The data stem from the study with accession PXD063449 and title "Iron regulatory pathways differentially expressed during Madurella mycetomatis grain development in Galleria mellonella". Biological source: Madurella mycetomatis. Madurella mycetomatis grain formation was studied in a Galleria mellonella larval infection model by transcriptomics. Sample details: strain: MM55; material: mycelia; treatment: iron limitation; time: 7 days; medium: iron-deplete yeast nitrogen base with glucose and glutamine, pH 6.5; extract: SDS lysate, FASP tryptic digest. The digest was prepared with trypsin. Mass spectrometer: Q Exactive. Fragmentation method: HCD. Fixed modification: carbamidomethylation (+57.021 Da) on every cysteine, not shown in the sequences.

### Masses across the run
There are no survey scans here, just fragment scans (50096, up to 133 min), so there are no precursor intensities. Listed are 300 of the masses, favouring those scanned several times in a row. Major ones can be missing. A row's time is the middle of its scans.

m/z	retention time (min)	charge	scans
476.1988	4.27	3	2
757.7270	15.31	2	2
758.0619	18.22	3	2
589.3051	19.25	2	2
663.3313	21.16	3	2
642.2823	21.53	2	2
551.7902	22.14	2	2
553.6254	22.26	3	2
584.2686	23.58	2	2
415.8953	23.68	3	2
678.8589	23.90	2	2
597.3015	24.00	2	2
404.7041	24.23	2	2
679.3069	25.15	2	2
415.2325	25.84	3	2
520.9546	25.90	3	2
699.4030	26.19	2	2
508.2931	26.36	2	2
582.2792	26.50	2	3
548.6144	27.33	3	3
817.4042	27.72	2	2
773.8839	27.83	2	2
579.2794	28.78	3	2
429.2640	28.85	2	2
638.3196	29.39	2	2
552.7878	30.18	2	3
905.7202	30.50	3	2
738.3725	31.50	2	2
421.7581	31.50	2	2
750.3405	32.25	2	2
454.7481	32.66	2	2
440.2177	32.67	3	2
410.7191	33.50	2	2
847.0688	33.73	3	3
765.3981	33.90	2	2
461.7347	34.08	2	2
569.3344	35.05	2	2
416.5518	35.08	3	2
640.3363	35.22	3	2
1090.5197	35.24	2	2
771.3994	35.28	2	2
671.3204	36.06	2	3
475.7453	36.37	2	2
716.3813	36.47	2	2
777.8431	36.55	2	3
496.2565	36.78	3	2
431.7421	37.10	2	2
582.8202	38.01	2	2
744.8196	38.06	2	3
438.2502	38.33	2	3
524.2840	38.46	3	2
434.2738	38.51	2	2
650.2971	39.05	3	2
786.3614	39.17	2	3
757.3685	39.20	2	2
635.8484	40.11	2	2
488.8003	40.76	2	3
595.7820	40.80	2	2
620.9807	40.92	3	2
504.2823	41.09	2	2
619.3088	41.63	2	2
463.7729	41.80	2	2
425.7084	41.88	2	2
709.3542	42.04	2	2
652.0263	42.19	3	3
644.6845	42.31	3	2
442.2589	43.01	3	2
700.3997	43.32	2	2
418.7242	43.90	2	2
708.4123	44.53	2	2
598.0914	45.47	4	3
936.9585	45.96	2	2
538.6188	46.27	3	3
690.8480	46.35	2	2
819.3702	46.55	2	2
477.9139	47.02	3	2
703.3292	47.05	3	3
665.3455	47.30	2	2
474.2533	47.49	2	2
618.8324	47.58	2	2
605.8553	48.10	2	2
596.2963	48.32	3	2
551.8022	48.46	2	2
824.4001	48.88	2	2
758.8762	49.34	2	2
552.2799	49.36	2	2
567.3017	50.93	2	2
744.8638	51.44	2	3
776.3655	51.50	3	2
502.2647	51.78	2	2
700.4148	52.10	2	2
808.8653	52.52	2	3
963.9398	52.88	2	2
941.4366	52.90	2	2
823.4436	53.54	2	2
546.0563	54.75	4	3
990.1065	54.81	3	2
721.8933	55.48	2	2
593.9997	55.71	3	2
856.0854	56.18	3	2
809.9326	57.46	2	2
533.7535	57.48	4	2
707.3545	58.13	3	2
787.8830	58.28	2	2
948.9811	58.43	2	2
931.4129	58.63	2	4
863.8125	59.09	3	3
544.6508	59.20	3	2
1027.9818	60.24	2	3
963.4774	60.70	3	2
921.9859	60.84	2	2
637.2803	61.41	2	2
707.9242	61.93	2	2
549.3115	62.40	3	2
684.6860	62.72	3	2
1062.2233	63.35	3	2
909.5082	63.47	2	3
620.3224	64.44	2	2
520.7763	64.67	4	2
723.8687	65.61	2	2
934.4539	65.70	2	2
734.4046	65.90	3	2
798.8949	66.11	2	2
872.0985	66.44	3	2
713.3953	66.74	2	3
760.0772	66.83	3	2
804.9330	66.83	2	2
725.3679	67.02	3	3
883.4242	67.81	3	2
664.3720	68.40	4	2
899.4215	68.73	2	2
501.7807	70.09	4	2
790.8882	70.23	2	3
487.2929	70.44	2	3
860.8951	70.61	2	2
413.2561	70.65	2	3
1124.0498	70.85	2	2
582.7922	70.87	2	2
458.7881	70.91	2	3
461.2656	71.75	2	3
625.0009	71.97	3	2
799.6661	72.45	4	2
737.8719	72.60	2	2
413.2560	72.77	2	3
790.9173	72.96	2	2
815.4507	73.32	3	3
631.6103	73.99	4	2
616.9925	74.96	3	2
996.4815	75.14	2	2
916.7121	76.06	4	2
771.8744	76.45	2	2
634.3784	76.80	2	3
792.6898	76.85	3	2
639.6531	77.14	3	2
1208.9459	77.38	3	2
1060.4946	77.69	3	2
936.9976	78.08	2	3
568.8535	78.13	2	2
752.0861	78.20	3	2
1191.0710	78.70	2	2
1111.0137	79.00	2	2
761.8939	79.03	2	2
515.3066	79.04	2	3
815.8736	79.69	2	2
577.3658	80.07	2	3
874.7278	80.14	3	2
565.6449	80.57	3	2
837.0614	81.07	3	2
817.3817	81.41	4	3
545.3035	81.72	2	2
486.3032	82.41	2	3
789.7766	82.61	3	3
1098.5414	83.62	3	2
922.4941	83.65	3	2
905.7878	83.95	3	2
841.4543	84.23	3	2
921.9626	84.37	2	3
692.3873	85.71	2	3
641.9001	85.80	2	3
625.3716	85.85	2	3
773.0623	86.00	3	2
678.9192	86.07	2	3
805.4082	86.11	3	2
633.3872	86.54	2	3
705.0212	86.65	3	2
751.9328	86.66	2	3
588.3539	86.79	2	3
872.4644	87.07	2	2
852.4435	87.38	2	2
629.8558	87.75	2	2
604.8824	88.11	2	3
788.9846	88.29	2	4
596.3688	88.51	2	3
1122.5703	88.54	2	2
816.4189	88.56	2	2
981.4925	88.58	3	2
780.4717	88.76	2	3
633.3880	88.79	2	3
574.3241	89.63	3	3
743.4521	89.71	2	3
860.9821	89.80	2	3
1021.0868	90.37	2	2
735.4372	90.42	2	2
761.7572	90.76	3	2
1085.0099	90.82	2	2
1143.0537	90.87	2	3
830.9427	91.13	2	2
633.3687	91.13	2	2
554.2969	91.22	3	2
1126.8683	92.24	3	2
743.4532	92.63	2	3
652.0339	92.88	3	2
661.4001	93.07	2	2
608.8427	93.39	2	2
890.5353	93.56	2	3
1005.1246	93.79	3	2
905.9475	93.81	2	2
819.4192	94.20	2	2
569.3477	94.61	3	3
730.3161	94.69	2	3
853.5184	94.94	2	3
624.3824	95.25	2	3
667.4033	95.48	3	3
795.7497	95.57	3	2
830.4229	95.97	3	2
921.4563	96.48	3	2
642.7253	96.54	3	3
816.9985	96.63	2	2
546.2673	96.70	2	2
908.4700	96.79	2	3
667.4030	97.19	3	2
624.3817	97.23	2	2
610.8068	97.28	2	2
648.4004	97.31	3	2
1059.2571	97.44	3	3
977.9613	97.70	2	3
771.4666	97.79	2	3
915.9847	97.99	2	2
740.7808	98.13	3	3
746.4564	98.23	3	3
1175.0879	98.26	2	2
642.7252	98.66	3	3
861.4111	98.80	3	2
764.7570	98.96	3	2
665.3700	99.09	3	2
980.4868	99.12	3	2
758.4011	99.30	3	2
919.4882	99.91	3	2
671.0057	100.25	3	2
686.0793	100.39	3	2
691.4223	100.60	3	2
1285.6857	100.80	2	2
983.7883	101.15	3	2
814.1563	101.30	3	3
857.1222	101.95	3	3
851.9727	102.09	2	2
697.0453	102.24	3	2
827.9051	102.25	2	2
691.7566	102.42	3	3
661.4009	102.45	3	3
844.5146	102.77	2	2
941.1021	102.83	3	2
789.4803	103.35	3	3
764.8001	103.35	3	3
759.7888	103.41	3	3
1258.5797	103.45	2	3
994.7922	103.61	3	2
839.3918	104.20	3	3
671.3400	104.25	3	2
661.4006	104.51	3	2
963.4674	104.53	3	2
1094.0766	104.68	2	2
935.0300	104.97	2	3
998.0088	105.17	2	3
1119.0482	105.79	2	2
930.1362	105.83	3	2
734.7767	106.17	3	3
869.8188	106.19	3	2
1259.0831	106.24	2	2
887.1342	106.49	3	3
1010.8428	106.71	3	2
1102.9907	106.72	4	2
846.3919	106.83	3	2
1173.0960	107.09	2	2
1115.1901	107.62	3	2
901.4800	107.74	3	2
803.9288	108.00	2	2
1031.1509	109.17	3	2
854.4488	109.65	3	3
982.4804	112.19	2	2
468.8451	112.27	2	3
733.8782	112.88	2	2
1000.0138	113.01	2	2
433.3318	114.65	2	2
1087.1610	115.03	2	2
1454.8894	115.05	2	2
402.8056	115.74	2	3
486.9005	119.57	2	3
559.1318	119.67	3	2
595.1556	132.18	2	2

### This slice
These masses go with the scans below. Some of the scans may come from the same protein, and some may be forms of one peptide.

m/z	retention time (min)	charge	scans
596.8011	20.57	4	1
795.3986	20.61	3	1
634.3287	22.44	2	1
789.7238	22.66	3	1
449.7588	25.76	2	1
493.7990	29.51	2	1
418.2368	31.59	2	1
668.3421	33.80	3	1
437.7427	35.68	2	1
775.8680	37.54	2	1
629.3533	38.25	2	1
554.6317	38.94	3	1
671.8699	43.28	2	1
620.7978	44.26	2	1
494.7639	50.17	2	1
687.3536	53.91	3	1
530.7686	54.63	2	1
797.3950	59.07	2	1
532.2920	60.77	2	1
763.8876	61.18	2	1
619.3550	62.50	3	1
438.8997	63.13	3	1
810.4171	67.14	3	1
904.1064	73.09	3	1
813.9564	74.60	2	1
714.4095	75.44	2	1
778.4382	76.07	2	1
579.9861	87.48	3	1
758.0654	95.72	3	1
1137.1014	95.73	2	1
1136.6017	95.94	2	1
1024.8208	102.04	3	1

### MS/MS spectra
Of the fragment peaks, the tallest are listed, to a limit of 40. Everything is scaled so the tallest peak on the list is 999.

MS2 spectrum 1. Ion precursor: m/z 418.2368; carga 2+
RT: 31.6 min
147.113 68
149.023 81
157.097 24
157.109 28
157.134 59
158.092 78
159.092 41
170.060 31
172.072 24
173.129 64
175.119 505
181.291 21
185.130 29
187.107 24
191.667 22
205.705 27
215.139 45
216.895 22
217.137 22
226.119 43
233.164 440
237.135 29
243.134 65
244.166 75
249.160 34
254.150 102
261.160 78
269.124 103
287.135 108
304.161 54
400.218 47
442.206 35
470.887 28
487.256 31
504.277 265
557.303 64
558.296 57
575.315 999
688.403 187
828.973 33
Proposed peptide: FLASLER (confidence 0.99)
From: histidinol-phosphate transaminase (MMYC01_201531, A0A175WGW7)
Fragment annotation:
575.315	y5
175.119	y1
233.164	a2
504.277	y4
688.403	y6
287.135	y2-NH3
261.160	b2
158.092	y1-NH3
243.134	internal LE
557.303	y5-H2O
157.134	internal LA-CO
304.161	y2
400.218	y3-NH3
215.139	internal LE-CO
487.256	y4-NH3
185.130	internal LA
157.109	y1-H2O

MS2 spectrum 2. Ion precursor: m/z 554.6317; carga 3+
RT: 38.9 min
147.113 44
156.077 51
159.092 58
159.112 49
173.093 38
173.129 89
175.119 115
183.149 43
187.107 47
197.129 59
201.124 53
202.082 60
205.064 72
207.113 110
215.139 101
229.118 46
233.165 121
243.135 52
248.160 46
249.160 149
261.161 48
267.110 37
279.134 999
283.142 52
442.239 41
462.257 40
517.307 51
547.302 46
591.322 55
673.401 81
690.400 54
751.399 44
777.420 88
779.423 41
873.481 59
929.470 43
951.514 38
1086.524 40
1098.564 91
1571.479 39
Proposed peptide: IEDVKQMSGVIDVTK (confidence 0.70)
From: ATP synthase subunit 4 (MMYC01_209746, A0A175VRN0), if the peptide is right
Fragment annotation:
215.139	a2
243.135	b2
248.160	y2
147.113	y1
462.257	y4

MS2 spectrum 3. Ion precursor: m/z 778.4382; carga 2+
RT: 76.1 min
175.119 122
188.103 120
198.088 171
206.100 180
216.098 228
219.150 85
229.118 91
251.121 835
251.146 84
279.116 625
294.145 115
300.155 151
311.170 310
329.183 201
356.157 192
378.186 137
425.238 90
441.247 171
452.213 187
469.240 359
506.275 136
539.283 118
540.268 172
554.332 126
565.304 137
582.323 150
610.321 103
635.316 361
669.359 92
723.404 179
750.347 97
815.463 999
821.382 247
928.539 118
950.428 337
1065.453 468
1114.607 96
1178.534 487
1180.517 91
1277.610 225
Proposed peptide: QSILDALPGSNLLSK (confidence 0.90)
From: ATP synthase subunit 4 (MMYC01_209746, A0A175VRN0)
Fragment annotation:
815.463	y8
469.240	internal PGSNL
311.170	b3-H2O
216.098	b2
329.183	b3
356.157	internal PGSN
723.404	b7-H2O
540.268	b5-NH3
198.088	b2-H2O
300.155	internal LDA
582.323	internal PGSNLL
188.103	a2
539.283	b5-H2O
928.539	y9
610.321	b6-H2O
1114.607	y11
425.238	b4-NH3

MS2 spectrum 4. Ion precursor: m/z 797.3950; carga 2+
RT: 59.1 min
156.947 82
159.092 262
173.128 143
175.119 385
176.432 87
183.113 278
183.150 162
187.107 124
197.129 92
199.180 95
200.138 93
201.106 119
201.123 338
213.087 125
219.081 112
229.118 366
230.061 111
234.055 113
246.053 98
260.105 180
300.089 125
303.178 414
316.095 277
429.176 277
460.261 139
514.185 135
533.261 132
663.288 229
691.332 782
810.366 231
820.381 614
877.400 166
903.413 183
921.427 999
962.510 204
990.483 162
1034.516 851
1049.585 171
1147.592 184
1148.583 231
Proposed peptide: IDMSLLTEGTSAAER (confidence 0.99)
From: DNA helicase (MMYC01_204575, A0A175W509)
Fragment annotation:
921.427	y9
1034.516	y10
691.332	y7
820.381	y8
175.119	y1
229.118	b2
201.123	a2
429.176	b4-H2O
1147.592	y11
903.413	y9-H2O
533.261	y5
219.081	internal MS

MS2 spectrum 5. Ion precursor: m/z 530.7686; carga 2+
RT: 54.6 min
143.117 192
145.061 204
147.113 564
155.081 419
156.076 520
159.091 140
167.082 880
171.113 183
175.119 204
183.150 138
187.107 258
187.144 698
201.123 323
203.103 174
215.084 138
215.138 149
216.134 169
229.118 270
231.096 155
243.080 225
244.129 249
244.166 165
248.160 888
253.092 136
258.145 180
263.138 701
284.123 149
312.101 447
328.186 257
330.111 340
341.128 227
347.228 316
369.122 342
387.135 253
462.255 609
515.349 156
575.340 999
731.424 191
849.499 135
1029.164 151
Proposed peptide: [Gln->pyro-Glu]-QMSGVIDVTK (confidence 0.99)
From: ATP synthase subunit 4 (MMYC01_209746, A0A175VRN0)
Fragment annotation:
575.340	y5
248.160	y2
462.255	y4
147.113	y1
312.101	b3-H2O
369.122	b4-H2O
330.111	b3
201.123	internal VT
347.228	y3
229.118	internal ID
328.186	internal VID
387.135	b4
244.129	internal SGV
243.080	b2
145.061	internal SG
731.424	y7
215.084	a2

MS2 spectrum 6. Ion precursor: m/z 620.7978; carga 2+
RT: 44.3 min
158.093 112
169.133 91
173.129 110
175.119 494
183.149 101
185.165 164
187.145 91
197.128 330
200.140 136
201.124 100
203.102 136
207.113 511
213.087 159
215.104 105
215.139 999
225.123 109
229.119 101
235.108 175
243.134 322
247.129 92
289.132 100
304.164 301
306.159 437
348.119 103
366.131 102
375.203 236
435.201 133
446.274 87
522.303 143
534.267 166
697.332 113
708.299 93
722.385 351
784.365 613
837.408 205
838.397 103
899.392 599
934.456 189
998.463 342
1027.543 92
Proposed peptide: ELVDSYVEMR (confidence 0.99)
From: DNA helicase (MMYC01_204575, A0A175W509)
Fragment annotation:
215.139	a2
784.365	y6
899.392	y7
175.119	y1
306.159	y2
998.463	y8
243.134	b2
534.267	y4
435.201	y3
697.332	y5
158.093	y1-NH3
225.123	b2-H2O
215.104	internal VD
348.119	internal DSY-H2O
366.131	internal DSY
229.119	internal VE
289.132	y2-NH3
201.124	internal VE-CO

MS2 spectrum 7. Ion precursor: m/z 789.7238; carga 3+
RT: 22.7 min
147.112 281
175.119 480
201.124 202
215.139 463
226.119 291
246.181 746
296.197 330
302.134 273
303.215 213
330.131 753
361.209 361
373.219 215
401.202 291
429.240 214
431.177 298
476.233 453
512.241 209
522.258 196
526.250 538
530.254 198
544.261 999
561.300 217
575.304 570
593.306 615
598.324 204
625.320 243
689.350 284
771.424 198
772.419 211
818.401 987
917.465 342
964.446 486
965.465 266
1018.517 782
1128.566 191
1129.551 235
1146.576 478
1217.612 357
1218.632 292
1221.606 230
Proposed peptide: [Gln->pyro-Glu]-QNKPAAPGASSSAAQTVEQEEKR (confidence 0.99)
From: Sm protein B (MMYC01_202950, A0A175WBF7)
Fragment annotation:
1018.517	y8
593.306	b6
175.119	y1
1146.576	y9
1217.612	y10
917.465	y7
226.119	b4++
401.202	b9-NH3++
689.350	y5
1129.551	y9-NH3
561.300	y4
303.215	y2
201.124	internal TV
1128.566	y22++

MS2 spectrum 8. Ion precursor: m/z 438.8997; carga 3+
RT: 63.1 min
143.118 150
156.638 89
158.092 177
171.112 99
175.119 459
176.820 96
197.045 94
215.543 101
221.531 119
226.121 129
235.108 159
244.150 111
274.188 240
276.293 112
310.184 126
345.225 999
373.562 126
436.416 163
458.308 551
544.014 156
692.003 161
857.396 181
Proposed peptide: DKFGFDFIAVR (confidence 0.90)
From: type I protein arginine methyltransferase (MMYC01_209513, A0A175VTK1)
Fragment annotation:
345.225	y3
458.308	y4
175.119	y1
274.188	y2
158.092	y1-NH3
143.118	internal AV-CO
226.121	b2-H2O
171.112	internal AV

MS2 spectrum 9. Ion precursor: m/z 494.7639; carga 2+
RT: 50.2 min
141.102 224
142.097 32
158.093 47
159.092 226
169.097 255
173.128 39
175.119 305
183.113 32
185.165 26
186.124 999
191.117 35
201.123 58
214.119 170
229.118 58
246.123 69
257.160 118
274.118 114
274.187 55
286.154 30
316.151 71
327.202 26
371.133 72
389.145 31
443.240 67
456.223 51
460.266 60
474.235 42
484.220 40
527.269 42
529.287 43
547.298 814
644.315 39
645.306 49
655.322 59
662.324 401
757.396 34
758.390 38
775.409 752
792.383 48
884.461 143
Proposed peptide: NVLDSWVR (confidence 0.99)
From: ATP synthase subunit 4 (MMYC01_209746, A0A175VRN0)
Fragment annotation:
186.124	a2
547.298	y4
775.409	y6
662.324	y5
175.119	y1
159.092	W immonium
214.119	b2
257.160	y2-NH3
274.118	internal SW
371.133	internal DSW-H2O
316.151	internal LDS
246.123	internal SW-CO
443.240	y3-NH3
460.266	y3
201.123	internal LD-CO
229.118	internal LD
274.187	y2
158.093	y1-NH3
529.287	y4-H2O
644.315	y5-H2O
757.396	y6-H2O
389.145	internal DSW
286.154	internal WV
327.202	b3

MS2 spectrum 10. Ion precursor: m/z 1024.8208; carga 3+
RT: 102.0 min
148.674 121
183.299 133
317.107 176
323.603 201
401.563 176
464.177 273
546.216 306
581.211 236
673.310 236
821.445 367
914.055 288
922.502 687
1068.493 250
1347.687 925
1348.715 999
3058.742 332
Proposed peptide: DSNFLLYEMLNAEGQPDNVTALAVYER (confidence 0.60)
From: histidinol-phosphate transaminase (MMYC01_201531, A0A175WGW7), if the peptide is right
Fragment annotation:
1347.687	y12
922.502	y8
821.445	y7
464.177	b4
673.310	b6-NH3
317.107	b3

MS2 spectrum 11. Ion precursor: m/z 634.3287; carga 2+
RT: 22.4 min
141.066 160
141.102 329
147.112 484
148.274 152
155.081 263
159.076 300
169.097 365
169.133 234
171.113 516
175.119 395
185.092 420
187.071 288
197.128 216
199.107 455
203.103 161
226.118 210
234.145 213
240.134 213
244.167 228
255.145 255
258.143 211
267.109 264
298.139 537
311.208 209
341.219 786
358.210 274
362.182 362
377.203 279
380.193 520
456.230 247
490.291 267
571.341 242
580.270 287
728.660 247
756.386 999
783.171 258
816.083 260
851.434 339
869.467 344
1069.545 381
Proposed peptide: TPAEIHELTEK (confidence 0.99)
From: Trans-aconitate 2-methyltransferase (MMYC01_202912, A0A175W9P0)
Fragment annotation:
756.386	y6
298.139	internal PAE
380.193	internal EIH
171.113	a2
147.112	y1
199.107	b2
1069.545	y9
362.182	internal EIH-H2O
869.467	y7
377.203	y3
490.291	y4
258.143	y2-H2O

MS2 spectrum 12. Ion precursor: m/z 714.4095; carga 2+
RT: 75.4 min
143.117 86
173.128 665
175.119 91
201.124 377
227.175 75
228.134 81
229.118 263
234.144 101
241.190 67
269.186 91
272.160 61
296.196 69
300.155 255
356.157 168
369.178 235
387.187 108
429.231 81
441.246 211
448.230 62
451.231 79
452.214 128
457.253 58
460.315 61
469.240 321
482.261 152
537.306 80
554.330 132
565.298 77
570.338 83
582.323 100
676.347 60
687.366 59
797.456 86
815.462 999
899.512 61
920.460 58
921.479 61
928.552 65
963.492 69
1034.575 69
Relative to scan 3, this peptide measures about 128.06 Da lighter. The peaks in common include scan 3's y8 and y9. Shifted by that mass: that scan's b3 to 201.124 (b2 here).
Proposed peptide: SILDALPGSNLLSK (confidence 0.90)
From: ATP synthase subunit 4 (MMYC01_209746, A0A175VRN0)
Fragment annotation:
815.462	y8
173.128	a2
201.124	b2
469.240	internal PGSNL
229.118	internal LD
300.155	internal LDA
356.157	internal PGSN
482.261	b5-H2O
234.144	y2
582.323	internal PGSNLL
797.456	y8-H2O
228.134	internal NL
429.231	b4
227.175	internal IL
296.196	b3-H2O
928.552	y9
460.315	y4

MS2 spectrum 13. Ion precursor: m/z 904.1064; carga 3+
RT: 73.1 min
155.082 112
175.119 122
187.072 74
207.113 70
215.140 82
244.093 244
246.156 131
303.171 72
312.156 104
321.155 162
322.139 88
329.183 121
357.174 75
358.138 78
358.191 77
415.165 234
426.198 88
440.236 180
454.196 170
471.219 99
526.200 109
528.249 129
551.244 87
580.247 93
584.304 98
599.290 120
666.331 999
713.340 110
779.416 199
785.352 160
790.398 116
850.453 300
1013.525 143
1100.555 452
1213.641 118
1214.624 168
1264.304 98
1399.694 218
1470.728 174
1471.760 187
Proposed peptide: AGDLNIEPGMEIAGEISYAIPEGHAR (confidence 0.99)
From: type I protein arginine methyltransferase (MMYC01_209513, A0A175VTK1)
Fragment annotation:
666.331	y6
1100.555	y10
850.453	y8
244.093	b3
415.165	internal EPGM
1399.694	y13
779.416	y7
440.236	y4
1470.728	y14
454.196	b5-NH3
1013.525	y9
246.156	y2
528.249	internal PGMEI
175.119	y1
329.183	a4
1213.641	y11
155.082	internal PG
713.340	b7
471.219	b5
584.304	b6
322.139	internal SYA
357.174	b4
187.072	internal GE

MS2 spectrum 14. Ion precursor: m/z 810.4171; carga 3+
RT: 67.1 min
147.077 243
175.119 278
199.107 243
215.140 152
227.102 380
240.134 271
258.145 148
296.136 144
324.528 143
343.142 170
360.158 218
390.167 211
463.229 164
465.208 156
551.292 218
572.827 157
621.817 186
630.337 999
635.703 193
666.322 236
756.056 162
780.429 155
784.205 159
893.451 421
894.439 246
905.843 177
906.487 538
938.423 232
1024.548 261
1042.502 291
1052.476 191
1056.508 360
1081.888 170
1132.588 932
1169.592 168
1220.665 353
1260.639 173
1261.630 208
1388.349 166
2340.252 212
Proposed peptide: GTHVGVDLNYIQPEYIPMNIR (confidence 0.99)
From: Trans-aconitate 2-methyltransferase (MMYC01_202912, A0A175W9P0)
Fragment annotation:
630.337	y5
1132.588	y9
906.487	y7
893.451	b9
227.102	internal PE
1056.508	b10
175.119	y1
199.107	internal PE-CO
666.322	b7
551.292	b6
390.167	internal PEY
621.817	y10-H2O++
1260.639	y10
343.142	internal PMN
1169.592	b11
296.136	b3

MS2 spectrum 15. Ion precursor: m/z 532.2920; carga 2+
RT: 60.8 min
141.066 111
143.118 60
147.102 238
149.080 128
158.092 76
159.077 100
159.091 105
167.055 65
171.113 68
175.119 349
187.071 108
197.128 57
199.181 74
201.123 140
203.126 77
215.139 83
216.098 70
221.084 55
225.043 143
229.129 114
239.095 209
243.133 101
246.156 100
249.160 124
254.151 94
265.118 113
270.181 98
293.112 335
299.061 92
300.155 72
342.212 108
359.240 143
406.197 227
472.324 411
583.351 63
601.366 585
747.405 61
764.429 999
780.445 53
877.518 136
Proposed peptide: ADIYELLAR (confidence 0.99)
From: DNA helicase (MMYC01_204575, A0A175W509)
Fragment annotation:
764.429	y6
601.366	y5
472.324	y4
175.119	y1
293.112	internal YE
406.197	internal IYE
359.240	y3
877.518	y7
229.129	y2-NH3
265.118	internal YE-CO
187.071	b2
342.212	y3-NH3
243.133	internal EL
159.077	a2
246.156	y2
215.139	internal EL-CO
158.092	y1-NH3
300.155	b3
583.351	y5-H2O
747.405	y6-NH3

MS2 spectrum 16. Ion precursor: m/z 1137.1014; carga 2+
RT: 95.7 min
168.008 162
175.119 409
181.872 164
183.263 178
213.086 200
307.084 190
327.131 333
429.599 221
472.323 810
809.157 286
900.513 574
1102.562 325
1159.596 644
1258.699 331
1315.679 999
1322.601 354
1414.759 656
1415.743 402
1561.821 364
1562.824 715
Proposed peptide: ALSPDNLFVGVGSDEAIDALLR selected as M+1 (confidence 0.90)
From: histidinol-phosphate transaminase (MMYC01_201531, A0A175WGW7)
Fragment annotation:
1315.679	y13
472.323	y4
1562.824	y15 iso1
1414.759	y14
1159.596	y11
900.513	y8
175.119	y1
1561.821	y15
327.131	internal PDN
1102.562	y10
213.086	internal PD

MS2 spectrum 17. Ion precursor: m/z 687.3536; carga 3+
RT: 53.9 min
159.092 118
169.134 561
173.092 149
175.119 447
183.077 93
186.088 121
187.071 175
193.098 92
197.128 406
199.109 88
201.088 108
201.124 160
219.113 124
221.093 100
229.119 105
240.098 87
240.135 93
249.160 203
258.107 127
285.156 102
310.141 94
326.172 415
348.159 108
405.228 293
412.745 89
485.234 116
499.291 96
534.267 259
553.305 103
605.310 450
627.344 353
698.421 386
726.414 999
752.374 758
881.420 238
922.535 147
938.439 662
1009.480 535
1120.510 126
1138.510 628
Proposed peptide: KLAEGAGVPVEAGEFAEVMR (confidence 0.99)
From: DNA helicase (MMYC01_204575, A0A175W509)
Fragment annotation:
726.414	b8
752.374	y6
938.439	y8
1138.510	y10
169.134	internal VP-CO
1009.480	y9
605.310	y5
175.119	y1
326.172	internal PVE
197.128	internal VP
698.421	a8
627.344	b7
405.228	y3
534.267	y4
881.420	y7
187.071	internal EG
201.124	internal VE-CO
173.092	internal AE-CO
922.535	b10
258.107	internal AEG
1120.510	y10-H2O
219.113	internal FA
186.088	internal GAG
201.088	internal AE
229.119	internal VE
553.305	b6-NH3
285.156	internal GAGV
499.291	b5
183.077	internal AE-H2O
240.098	internal AEG-H2O

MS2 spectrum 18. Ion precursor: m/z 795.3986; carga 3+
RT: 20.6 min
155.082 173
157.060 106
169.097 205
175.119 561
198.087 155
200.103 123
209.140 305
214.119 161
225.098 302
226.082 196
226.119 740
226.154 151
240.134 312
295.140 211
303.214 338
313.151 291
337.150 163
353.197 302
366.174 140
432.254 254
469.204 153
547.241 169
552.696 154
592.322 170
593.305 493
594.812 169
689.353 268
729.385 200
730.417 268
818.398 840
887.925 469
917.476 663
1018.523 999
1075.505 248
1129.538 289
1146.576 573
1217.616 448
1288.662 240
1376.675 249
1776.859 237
Compared with scan 7, this peptide measures about 17.02 Da heavier. The peaks in common include that scan's y1, y2, y5, y7, y8, y9 and y10.
Proposed peptide: QNKPAAPGASSSAAQTVEQEEKR (confidence 0.99)
From: Sm protein B (MMYC01_202950, A0A175WBF7)
Fragment annotation:
1018.523	y8
818.398	y6
226.119	b4-NH3++
917.476	y7
1146.576	y9
175.119	y1
593.305	b6-NH3
887.925	y17++
1217.616	y10
303.214	y2
240.134	internal PAA
225.098	b2-H2O
353.197	b3-H2O
313.151	internal PGAS
1129.538	y9-NH3
689.353	y5
432.254	y3
1288.662	y11
169.097	internal PA
226.082	b2-NH3
155.082	internal PG
592.322	b6-H2O
226.154	internal KP
200.103	internal AQ

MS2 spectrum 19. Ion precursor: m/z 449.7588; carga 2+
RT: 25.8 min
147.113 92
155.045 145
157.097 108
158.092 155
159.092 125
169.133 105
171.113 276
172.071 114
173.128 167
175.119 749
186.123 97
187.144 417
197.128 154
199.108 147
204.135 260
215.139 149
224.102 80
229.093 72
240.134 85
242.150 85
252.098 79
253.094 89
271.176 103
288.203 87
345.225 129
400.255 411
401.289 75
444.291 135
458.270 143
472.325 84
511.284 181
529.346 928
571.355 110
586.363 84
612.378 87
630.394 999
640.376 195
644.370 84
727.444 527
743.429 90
Proposed peptide: GNPTGALLR (confidence 0.99)
From: histidinol-phosphate transaminase (MMYC01_201531, A0A175WGW7)
Fragment annotation:
630.394	y6
529.346	y5
175.119	y1
727.444	y7
171.113	internal PT-CO
158.092	y1-NH3
199.108	internal PT
155.045	b2-NH3
172.071	b2
271.176	y2-NH3
612.378	y6-H2O
288.203	y2
242.150	internal GAL
472.325	y4
252.098	b3-NH3
401.289	y3

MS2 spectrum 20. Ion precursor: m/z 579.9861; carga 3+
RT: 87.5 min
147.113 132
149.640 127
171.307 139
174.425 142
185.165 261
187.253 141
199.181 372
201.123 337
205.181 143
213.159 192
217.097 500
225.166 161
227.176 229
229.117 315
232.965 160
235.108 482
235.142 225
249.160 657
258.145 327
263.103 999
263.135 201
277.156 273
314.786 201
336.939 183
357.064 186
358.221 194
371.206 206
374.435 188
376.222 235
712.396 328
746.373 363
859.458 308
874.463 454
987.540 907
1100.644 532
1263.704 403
Proposed peptide: FDLVYLILDRVDEK (confidence 0.90)
From: DNA helicase (MMYC01_204575, A0A175W509)
Fragment annotation:
263.103	b2
987.540	y8
1100.644	y9
235.108	a2
874.463	y7
1263.704	y10
258.145	y2-H2O
376.222	internal LVY
371.206	internal DRV
147.113	y1

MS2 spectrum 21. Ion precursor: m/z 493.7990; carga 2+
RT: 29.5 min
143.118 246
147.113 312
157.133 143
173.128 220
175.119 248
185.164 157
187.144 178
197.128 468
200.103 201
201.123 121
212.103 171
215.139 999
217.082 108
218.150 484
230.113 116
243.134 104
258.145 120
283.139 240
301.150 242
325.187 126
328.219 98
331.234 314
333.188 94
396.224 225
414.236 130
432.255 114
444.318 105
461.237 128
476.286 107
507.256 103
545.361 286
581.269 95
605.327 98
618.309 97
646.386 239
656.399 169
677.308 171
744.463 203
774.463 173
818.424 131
Proposed peptide: ELAQTIIAK (confidence 0.90)
From: ATP synthase subunit 4 (MMYC01_209746, A0A175VRN0)
Fragment annotation:
215.139	a2
218.150	y2
331.234	y3
147.113	y1
545.361	y5
301.150	internal AQT
283.139	internal AQT-H2O
744.463	y7
656.399	y6-NH3
414.236	internal LAQT
201.123	y2-NH3
444.318	y4
243.134	b2

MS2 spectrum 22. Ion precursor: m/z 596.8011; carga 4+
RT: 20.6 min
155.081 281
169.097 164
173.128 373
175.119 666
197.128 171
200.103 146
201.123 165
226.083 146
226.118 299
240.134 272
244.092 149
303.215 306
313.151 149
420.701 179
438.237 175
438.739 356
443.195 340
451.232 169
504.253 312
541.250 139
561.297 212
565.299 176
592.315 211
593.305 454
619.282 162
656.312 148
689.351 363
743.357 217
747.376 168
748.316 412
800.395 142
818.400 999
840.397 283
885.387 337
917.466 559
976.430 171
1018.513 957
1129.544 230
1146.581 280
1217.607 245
The same neutral mass as scan 18, at another charge and at about the same time. The peaks in common include scan 18's y1, y2, y5, y6, y7, y8, y9 and y10.
Proposed peptide: QNKPAAPGASSSAAQTVEQEEKR (confidence 0.90)
From: Sm protein B (MMYC01_202950, A0A175WBF7)
Fragment annotation:
818.400	y6
1018.513	y8
175.119	y1
917.466	y7
593.305	b6-NH3
173.128	internal TV-CO
689.351	y5
504.253	y20++++
303.215	y2
226.118	b4-NH3++
155.081	internal PG
1146.581	y9
240.134	internal PAA
1217.607	y10
1129.544	y9-NH3
561.297	y4
592.315	b6-H2O
451.232	b4-NH3
747.376	b8-NH3
201.123	internal TV
169.097	internal PA
313.151	internal PGAS
200.103	internal AQ
226.083	b2-NH3
800.395	y6-H2O

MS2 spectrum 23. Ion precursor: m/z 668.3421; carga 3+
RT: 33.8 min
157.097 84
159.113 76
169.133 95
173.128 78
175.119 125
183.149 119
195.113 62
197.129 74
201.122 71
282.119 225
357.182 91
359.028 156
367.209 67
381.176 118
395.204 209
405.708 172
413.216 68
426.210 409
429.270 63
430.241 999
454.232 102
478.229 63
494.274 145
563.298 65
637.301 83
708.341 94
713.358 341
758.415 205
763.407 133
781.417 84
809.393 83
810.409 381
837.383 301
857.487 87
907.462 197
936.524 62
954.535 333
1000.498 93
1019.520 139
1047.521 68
Proposed peptide: GSHIVSLSVESPPPADPSAR (confidence 0.90)
From: Sm protein B (MMYC01_202950, A0A175WBF7)
Fragment annotation:
430.241	y4
810.409	y8
713.358	y7
282.119	b3
395.204	b4
907.462	y9
405.708	y8++
494.274	b5
763.407	b8-H2O
175.119	y1
381.176	internal PPAD
454.232	y9++
357.182	y7++
781.417	b8
173.128	internal SL-CO
201.122	internal SL
413.216	y4-NH3
367.209	a4
563.298	b6-H2O
478.229	internal PPPAD
195.113	internal PP

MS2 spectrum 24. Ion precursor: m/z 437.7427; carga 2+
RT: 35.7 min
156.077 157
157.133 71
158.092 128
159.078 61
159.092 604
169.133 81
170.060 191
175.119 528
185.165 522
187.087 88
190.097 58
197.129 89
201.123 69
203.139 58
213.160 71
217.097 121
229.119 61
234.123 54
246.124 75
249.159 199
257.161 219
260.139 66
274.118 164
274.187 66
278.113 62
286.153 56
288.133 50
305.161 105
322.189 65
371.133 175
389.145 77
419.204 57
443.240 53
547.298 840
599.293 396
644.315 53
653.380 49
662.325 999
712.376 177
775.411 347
Compared with scan 9, the neutral mass is about 114.04 Da lighter. Recurring here: that scan's y1, y2, y4, y5 and y6. Moved by the same mass: that scan's b3 to 213.160 (b2 here).
Proposed peptide: VLDSWVR (confidence 0.99)
From: ATP synthase subunit 4 (MMYC01_209746, A0A175VRN0)
Fragment annotation:
662.325	y5
547.298	y4
159.092	W immonium
175.119	y1
185.165	a2
775.411	y6
257.161	y2-NH3
371.133	internal DSW-H2O
274.118	internal SW
158.092	y1-NH3
389.145	internal DSW
246.124	internal SW-CO
213.160	b2
201.123	internal LD-CO
274.187	y2
229.119	internal LD
286.153	internal WV
443.240	y3-NH3
644.315	y5-H2O

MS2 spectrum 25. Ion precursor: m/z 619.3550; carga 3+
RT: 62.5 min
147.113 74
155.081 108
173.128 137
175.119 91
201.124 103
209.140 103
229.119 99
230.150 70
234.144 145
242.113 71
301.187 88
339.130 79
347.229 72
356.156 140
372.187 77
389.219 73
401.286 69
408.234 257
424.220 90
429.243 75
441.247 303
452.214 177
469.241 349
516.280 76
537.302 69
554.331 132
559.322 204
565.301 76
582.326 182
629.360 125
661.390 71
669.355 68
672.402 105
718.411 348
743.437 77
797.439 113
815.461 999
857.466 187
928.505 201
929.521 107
Against scan 3, the neutral mass is about 300.18 Da heavier. The peaks in common include scan 3's y8. Shifted by that mass: scan 3's b2 to 516.280 (b5 here), b3 to 629.360 (b6 here).
Proposed peptide: TKAQSILDALPGSNLLSK (confidence 0.99)
From: ATP synthase subunit 4 (MMYC01_209746, A0A175VRN0)
Fragment annotation:
815.461	y8
469.241	internal PGSNL
718.411	y7
408.234	y8++
928.505	b9
857.466	b8
582.326	internal PGSNLL
234.144	y2
356.156	internal PGSN
173.128	internal SI-CO
629.360	b6
797.439	y8-H2O
155.081	internal PG
201.124	internal SI
229.119	internal LD
301.187	b3
372.187	internal GSNL
516.280	b5
429.243	b4
147.113	y1
347.229	y3
242.113	internal PGS
661.390	y6
230.150	b2

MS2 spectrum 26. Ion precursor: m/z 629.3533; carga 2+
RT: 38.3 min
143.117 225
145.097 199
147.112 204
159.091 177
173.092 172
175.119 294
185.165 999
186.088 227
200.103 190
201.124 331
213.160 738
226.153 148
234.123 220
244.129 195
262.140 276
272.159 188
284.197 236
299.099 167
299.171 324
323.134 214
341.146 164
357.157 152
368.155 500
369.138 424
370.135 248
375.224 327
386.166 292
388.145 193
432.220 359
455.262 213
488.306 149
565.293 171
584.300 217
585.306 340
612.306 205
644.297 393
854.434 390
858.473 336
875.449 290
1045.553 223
Proposed peptide: VLAVDNSAIIDK (confidence 0.99)
From: type I protein arginine methyltransferase (MMYC01_209513, A0A175VTK1)
Fragment annotation:
185.165	a2
213.160	b2
375.224	y3
875.449	y8
262.140	y2
284.197	b3
1045.553	y10
147.112	y1
244.129	y2-H2O
388.145	internal DNSA
272.159	internal SAI
488.306	y4

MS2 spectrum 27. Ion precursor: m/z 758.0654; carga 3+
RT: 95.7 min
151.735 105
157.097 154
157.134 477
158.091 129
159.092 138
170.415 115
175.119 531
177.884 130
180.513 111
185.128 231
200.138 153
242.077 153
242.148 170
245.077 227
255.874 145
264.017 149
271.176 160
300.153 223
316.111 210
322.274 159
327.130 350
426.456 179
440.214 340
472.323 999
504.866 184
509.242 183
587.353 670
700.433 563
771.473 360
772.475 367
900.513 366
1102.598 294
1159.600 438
Proposed peptide: ALSPDNLFVGVGSDEAIDALLR (confidence 0.90)
From: histidinol-phosphate transaminase (MMYC01_201531, A0A175WGW7)
Fragment annotation:
472.323	y4
587.353	y5
700.433	y6
175.119	y1
157.134	a2
1159.600	y11
900.513	y8
771.473	y7
327.130	internal PDN
440.214	internal PDNL
185.128	b2
245.077	internal DE
300.153	internal AID
316.111	internal DEA
271.176	y2-NH3
157.097	internal VG
158.091	y1-NH3

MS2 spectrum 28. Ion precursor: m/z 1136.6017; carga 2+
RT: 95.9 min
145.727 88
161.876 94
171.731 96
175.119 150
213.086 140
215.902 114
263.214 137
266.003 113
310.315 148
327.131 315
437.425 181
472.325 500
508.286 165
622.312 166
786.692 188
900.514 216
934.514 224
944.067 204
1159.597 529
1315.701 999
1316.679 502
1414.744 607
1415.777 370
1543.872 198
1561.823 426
The same neutral mass as scan 27, in a different charge state and at about the same time. The peaks in common include scan 27's y1, y4, y8 and y11.
Proposed peptide: ALSPDNLFVGVGSDEAIDALLR (confidence 0.90)
From: histidinol-phosphate transaminase (MMYC01_201531, A0A175WGW7)
Fragment annotation:
1414.744	y14
1159.597	y11
472.325	y4
1561.823	y15
327.131	internal PDN
900.514	y8
175.119	y1
213.086	internal PD

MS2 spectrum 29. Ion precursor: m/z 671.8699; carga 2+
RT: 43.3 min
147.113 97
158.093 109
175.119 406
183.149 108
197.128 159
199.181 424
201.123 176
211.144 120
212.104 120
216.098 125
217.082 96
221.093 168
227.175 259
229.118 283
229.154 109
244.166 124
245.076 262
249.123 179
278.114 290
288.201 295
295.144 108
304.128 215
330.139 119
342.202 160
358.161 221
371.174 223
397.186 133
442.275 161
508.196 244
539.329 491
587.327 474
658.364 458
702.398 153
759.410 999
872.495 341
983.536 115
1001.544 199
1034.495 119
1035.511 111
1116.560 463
Proposed peptide: LLDELTAGGQAVR (confidence 0.99)
From: DNA helicase (MMYC01_204575, A0A175W509)
Fragment annotation:
759.410	y8
587.327	y6
1116.560	y11
658.364	y7
199.181	a2
175.119	y1
872.495	y9
229.118	internal LD
245.076	internal DE
227.175	b2
358.161	internal LDE
1001.544	y10
201.123	internal LD-CO
342.202	b3
983.536	y10-H2O
158.093	y1-NH3
217.082	internal DE-CO

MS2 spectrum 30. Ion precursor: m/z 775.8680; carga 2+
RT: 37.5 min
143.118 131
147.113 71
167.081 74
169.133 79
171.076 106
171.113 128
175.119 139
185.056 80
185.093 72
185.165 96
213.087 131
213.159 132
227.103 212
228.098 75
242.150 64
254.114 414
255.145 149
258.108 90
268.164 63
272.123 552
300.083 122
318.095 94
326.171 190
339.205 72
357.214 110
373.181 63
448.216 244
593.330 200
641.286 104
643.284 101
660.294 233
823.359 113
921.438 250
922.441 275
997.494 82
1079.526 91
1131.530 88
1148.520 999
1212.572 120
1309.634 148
Proposed peptide: STTIPEVYPDESGR (confidence 0.90)
From: Myosin type-2 heavy chain 1 (MMYC01_204984, A0A175W8F9)
Fragment annotation:
1148.520	y10
272.123	b3-H2O
448.216	y4
660.294	y6
227.103	internal PE
326.171	internal PEV
175.119	y1
213.087	internal PD
823.359	y7
171.076	b2-H2O
185.093	internal PD-CO

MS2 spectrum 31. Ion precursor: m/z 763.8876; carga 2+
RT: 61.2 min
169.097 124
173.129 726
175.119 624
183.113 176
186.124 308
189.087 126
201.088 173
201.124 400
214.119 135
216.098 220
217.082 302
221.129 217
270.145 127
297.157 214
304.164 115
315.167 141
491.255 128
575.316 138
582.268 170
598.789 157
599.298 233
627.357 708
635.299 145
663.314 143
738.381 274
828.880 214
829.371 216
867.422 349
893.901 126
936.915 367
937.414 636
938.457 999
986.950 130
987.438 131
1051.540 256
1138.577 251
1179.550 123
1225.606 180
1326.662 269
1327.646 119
Proposed peptide: SLTSSIAEYALSER (confidence 0.99)
From: histidinol-phosphate transaminase (MMYC01_201531, A0A175WGW7)
Fragment annotation:
938.457	y8
173.129	a2
175.119	y1
201.124	b2
867.422	y7
217.082	internal SE
738.381	y6
1326.662	y12
1051.540	y9
1138.577	y10
1225.606	y11
183.113	b2-H2O
201.088	internal AE
575.316	y5
189.087	internal TS
304.164	y2

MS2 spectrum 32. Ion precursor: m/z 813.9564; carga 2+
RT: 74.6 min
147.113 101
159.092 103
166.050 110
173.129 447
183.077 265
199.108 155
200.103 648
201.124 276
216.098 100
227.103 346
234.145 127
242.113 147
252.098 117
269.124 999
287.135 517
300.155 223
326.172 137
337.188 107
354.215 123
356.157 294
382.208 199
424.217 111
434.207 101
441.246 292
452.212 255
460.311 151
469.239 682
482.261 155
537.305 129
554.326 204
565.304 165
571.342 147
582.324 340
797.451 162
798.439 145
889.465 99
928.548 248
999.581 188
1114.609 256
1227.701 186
Relative to scan 3, this peptide measures about 71.04 Da heavier. Recurring here: scan 3's y9 and y11. Moved by the same mass: scan 3's b2 to 287.135 (b3 here).
Proposed peptide: AQSILDALPGSNLLSK (confidence 0.99)
From: ATP synthase subunit 4 (MMYC01_209746, A0A175VRN0)
Fragment annotation:
269.124	b3-H2O
469.239	internal PGSNL
200.103	b2
287.135	b3
173.129	internal SI-CO
582.324	internal PGSNLL
356.157	internal PGSN
201.124	internal SI
183.077	b2-NH3
1114.609	y11
928.548	y9
300.155	internal LDA
382.208	b4-H2O
999.581	y10
1227.701	y12
797.451	y8-H2O
460.311	y4
242.113	internal PGS
798.439	y8-NH3
234.145	y2
147.113	y1
216.098	internal QS

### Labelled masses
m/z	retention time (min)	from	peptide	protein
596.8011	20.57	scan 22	QNKPAAPGASSSAAQTVEQEEKR	Sm protein B (A0A175WBF7)
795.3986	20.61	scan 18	QNKPAAPGASSSAAQTVEQEEKR	Sm protein B (A0A175WBF7)
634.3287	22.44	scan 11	TPAEIHELTEK	Trans-aconitate 2-methyltransferase (A0A175W9P0)
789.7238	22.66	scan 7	[Gln->pyro-Glu]-QNKPAAPGASSSAAQTVEQEEKR	Sm protein B (A0A175WBF7)
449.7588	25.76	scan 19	GNPTGALLR	histidinol-phosphate transaminase (A0A175WGW7)
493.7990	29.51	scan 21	ELAQTIIAK	ATP synthase subunit 4 (A0A175VRN0)
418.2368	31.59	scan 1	FLASLER	histidinol-phosphate transaminase (A0A175WGW7)
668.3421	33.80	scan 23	GSHIVSLSVESPPPADPSAR	Sm protein B (A0A175WBF7)
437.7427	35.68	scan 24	VLDSWVR	ATP synthase subunit 4 (A0A175VRN0)
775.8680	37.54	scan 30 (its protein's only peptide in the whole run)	STTIPEVYPDESGR	Myosin type-2 heavy chain 1 (A0A175W8F9) (rests on one peptide)
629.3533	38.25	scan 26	VLAVDNSAIIDK	type I protein arginine methyltransferase (A0A175VTK1)
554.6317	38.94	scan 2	IEDVKQMSGVIDVTK (uncertain)	ATP synthase subunit 4 (A0A175VRN0), if the peptide is right
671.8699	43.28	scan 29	LLDELTAGGQAVR	DNA helicase (A0A175W509)
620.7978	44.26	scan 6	ELVDSYVEMR	DNA helicase (A0A175W509)
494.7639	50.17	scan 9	NVLDSWVR	ATP synthase subunit 4 (A0A175VRN0)
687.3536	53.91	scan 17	KLAEGAGVPVEAGEFAEVMR	DNA helicase (A0A175W509)
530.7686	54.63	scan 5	[Gln->pyro-Glu]-QMSGVIDVTK	ATP synthase subunit 4 (A0A175VRN0)
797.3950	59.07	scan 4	IDMSLLTEGTSAAER	DNA helicase (A0A175W509)
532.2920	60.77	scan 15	ADIYELLAR	DNA helicase (A0A175W509)
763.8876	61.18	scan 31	SLTSSIAEYALSER	histidinol-phosphate transaminase (A0A175WGW7)
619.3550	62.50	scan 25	TKAQSILDALPGSNLLSK	ATP synthase subunit 4 (A0A175VRN0)
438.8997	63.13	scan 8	DKFGFDFIAVR	type I protein arginine methyltransferase (A0A175VTK1)
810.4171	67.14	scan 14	GTHVGVDLNYIQPEYIPMNIR	Trans-aconitate 2-methyltransferase (A0A175W9P0)
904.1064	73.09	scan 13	AGDLNIEPGMEIAGEISYAIPEGHAR	type I protein arginine methyltransferase (A0A175VTK1)
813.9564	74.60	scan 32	AQSILDALPGSNLLSK	ATP synthase subunit 4 (A0A175VRN0)
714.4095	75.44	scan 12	SILDALPGSNLLSK	ATP synthase subunit 4 (A0A175VRN0)
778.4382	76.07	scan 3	QSILDALPGSNLLSK	ATP synthase subunit 4 (A0A175VRN0)
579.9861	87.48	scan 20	FDLVYLILDRVDEK	DNA helicase (A0A175W509)
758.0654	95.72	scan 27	ALSPDNLFVGVGSDEAIDALLR	histidinol-phosphate transaminase (A0A175WGW7)
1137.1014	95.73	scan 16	ALSPDNLFVGVGSDEAIDALLR selected as M+1	histidinol-phosphate transaminase (A0A175WGW7)
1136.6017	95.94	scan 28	ALSPDNLFVGVGSDEAIDALLR	histidinol-phosphate transaminase (A0A175WGW7)
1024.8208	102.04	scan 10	DSNFLLYEMLNAEGQPDNVTALAVYER (uncertain)	histidinol-phosphate transaminase (A0A175WGW7), if the peptide is right

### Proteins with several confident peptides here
- Scans 1, 16, 19, 27, 28 and 31: 4 peptides of histidinol-phosphate transaminase (MMYC01_201531, A0A175WGW7). These scans cover residues 93-114, 184-192, 276-289 and 387-393 of its 419 residues. Scan 10 may belong here too.
- Scans 3, 5, 9, 12, 21, 24, 25 and 32: 8 peptides of ATP synthase subunit 4 (MMYC01_209746, A0A175VRN0). These scans cover residues 46-63, 145-154, 185-192 and 204-212 of its 243 residues. Scan 2 may belong here too.
- Scans 4, 6, 15, 17, 20 and 29: 6 peptides of DNA helicase (MMYC01_204575, A0A175W509). These scans cover residues 579-587, 767-780, 835-844, 910-924, 937-949 and 956-975 of its 1001 residues.
- Scans 7, 18, 22 and 23: 2 peptides of Sm protein B (MMYC01_202950, A0A175WBF7). These scans cover residues 53-75 and 84-103 of its 206 residues.
- Scans 8, 13 and 26: 3 peptides of type I protein arginine methyltransferase (MMYC01_209513, A0A175VTK1). These scans cover residues 62-72, 285-296 and 517-542 of its 565 residues.
- Scans 11 and 14: 2 peptides of Trans-aconitate 2-methyltransferase (MMYC01_202912, A0A175W9P0). These scans cover residues 95-115 and 273-283 of its 308 residues.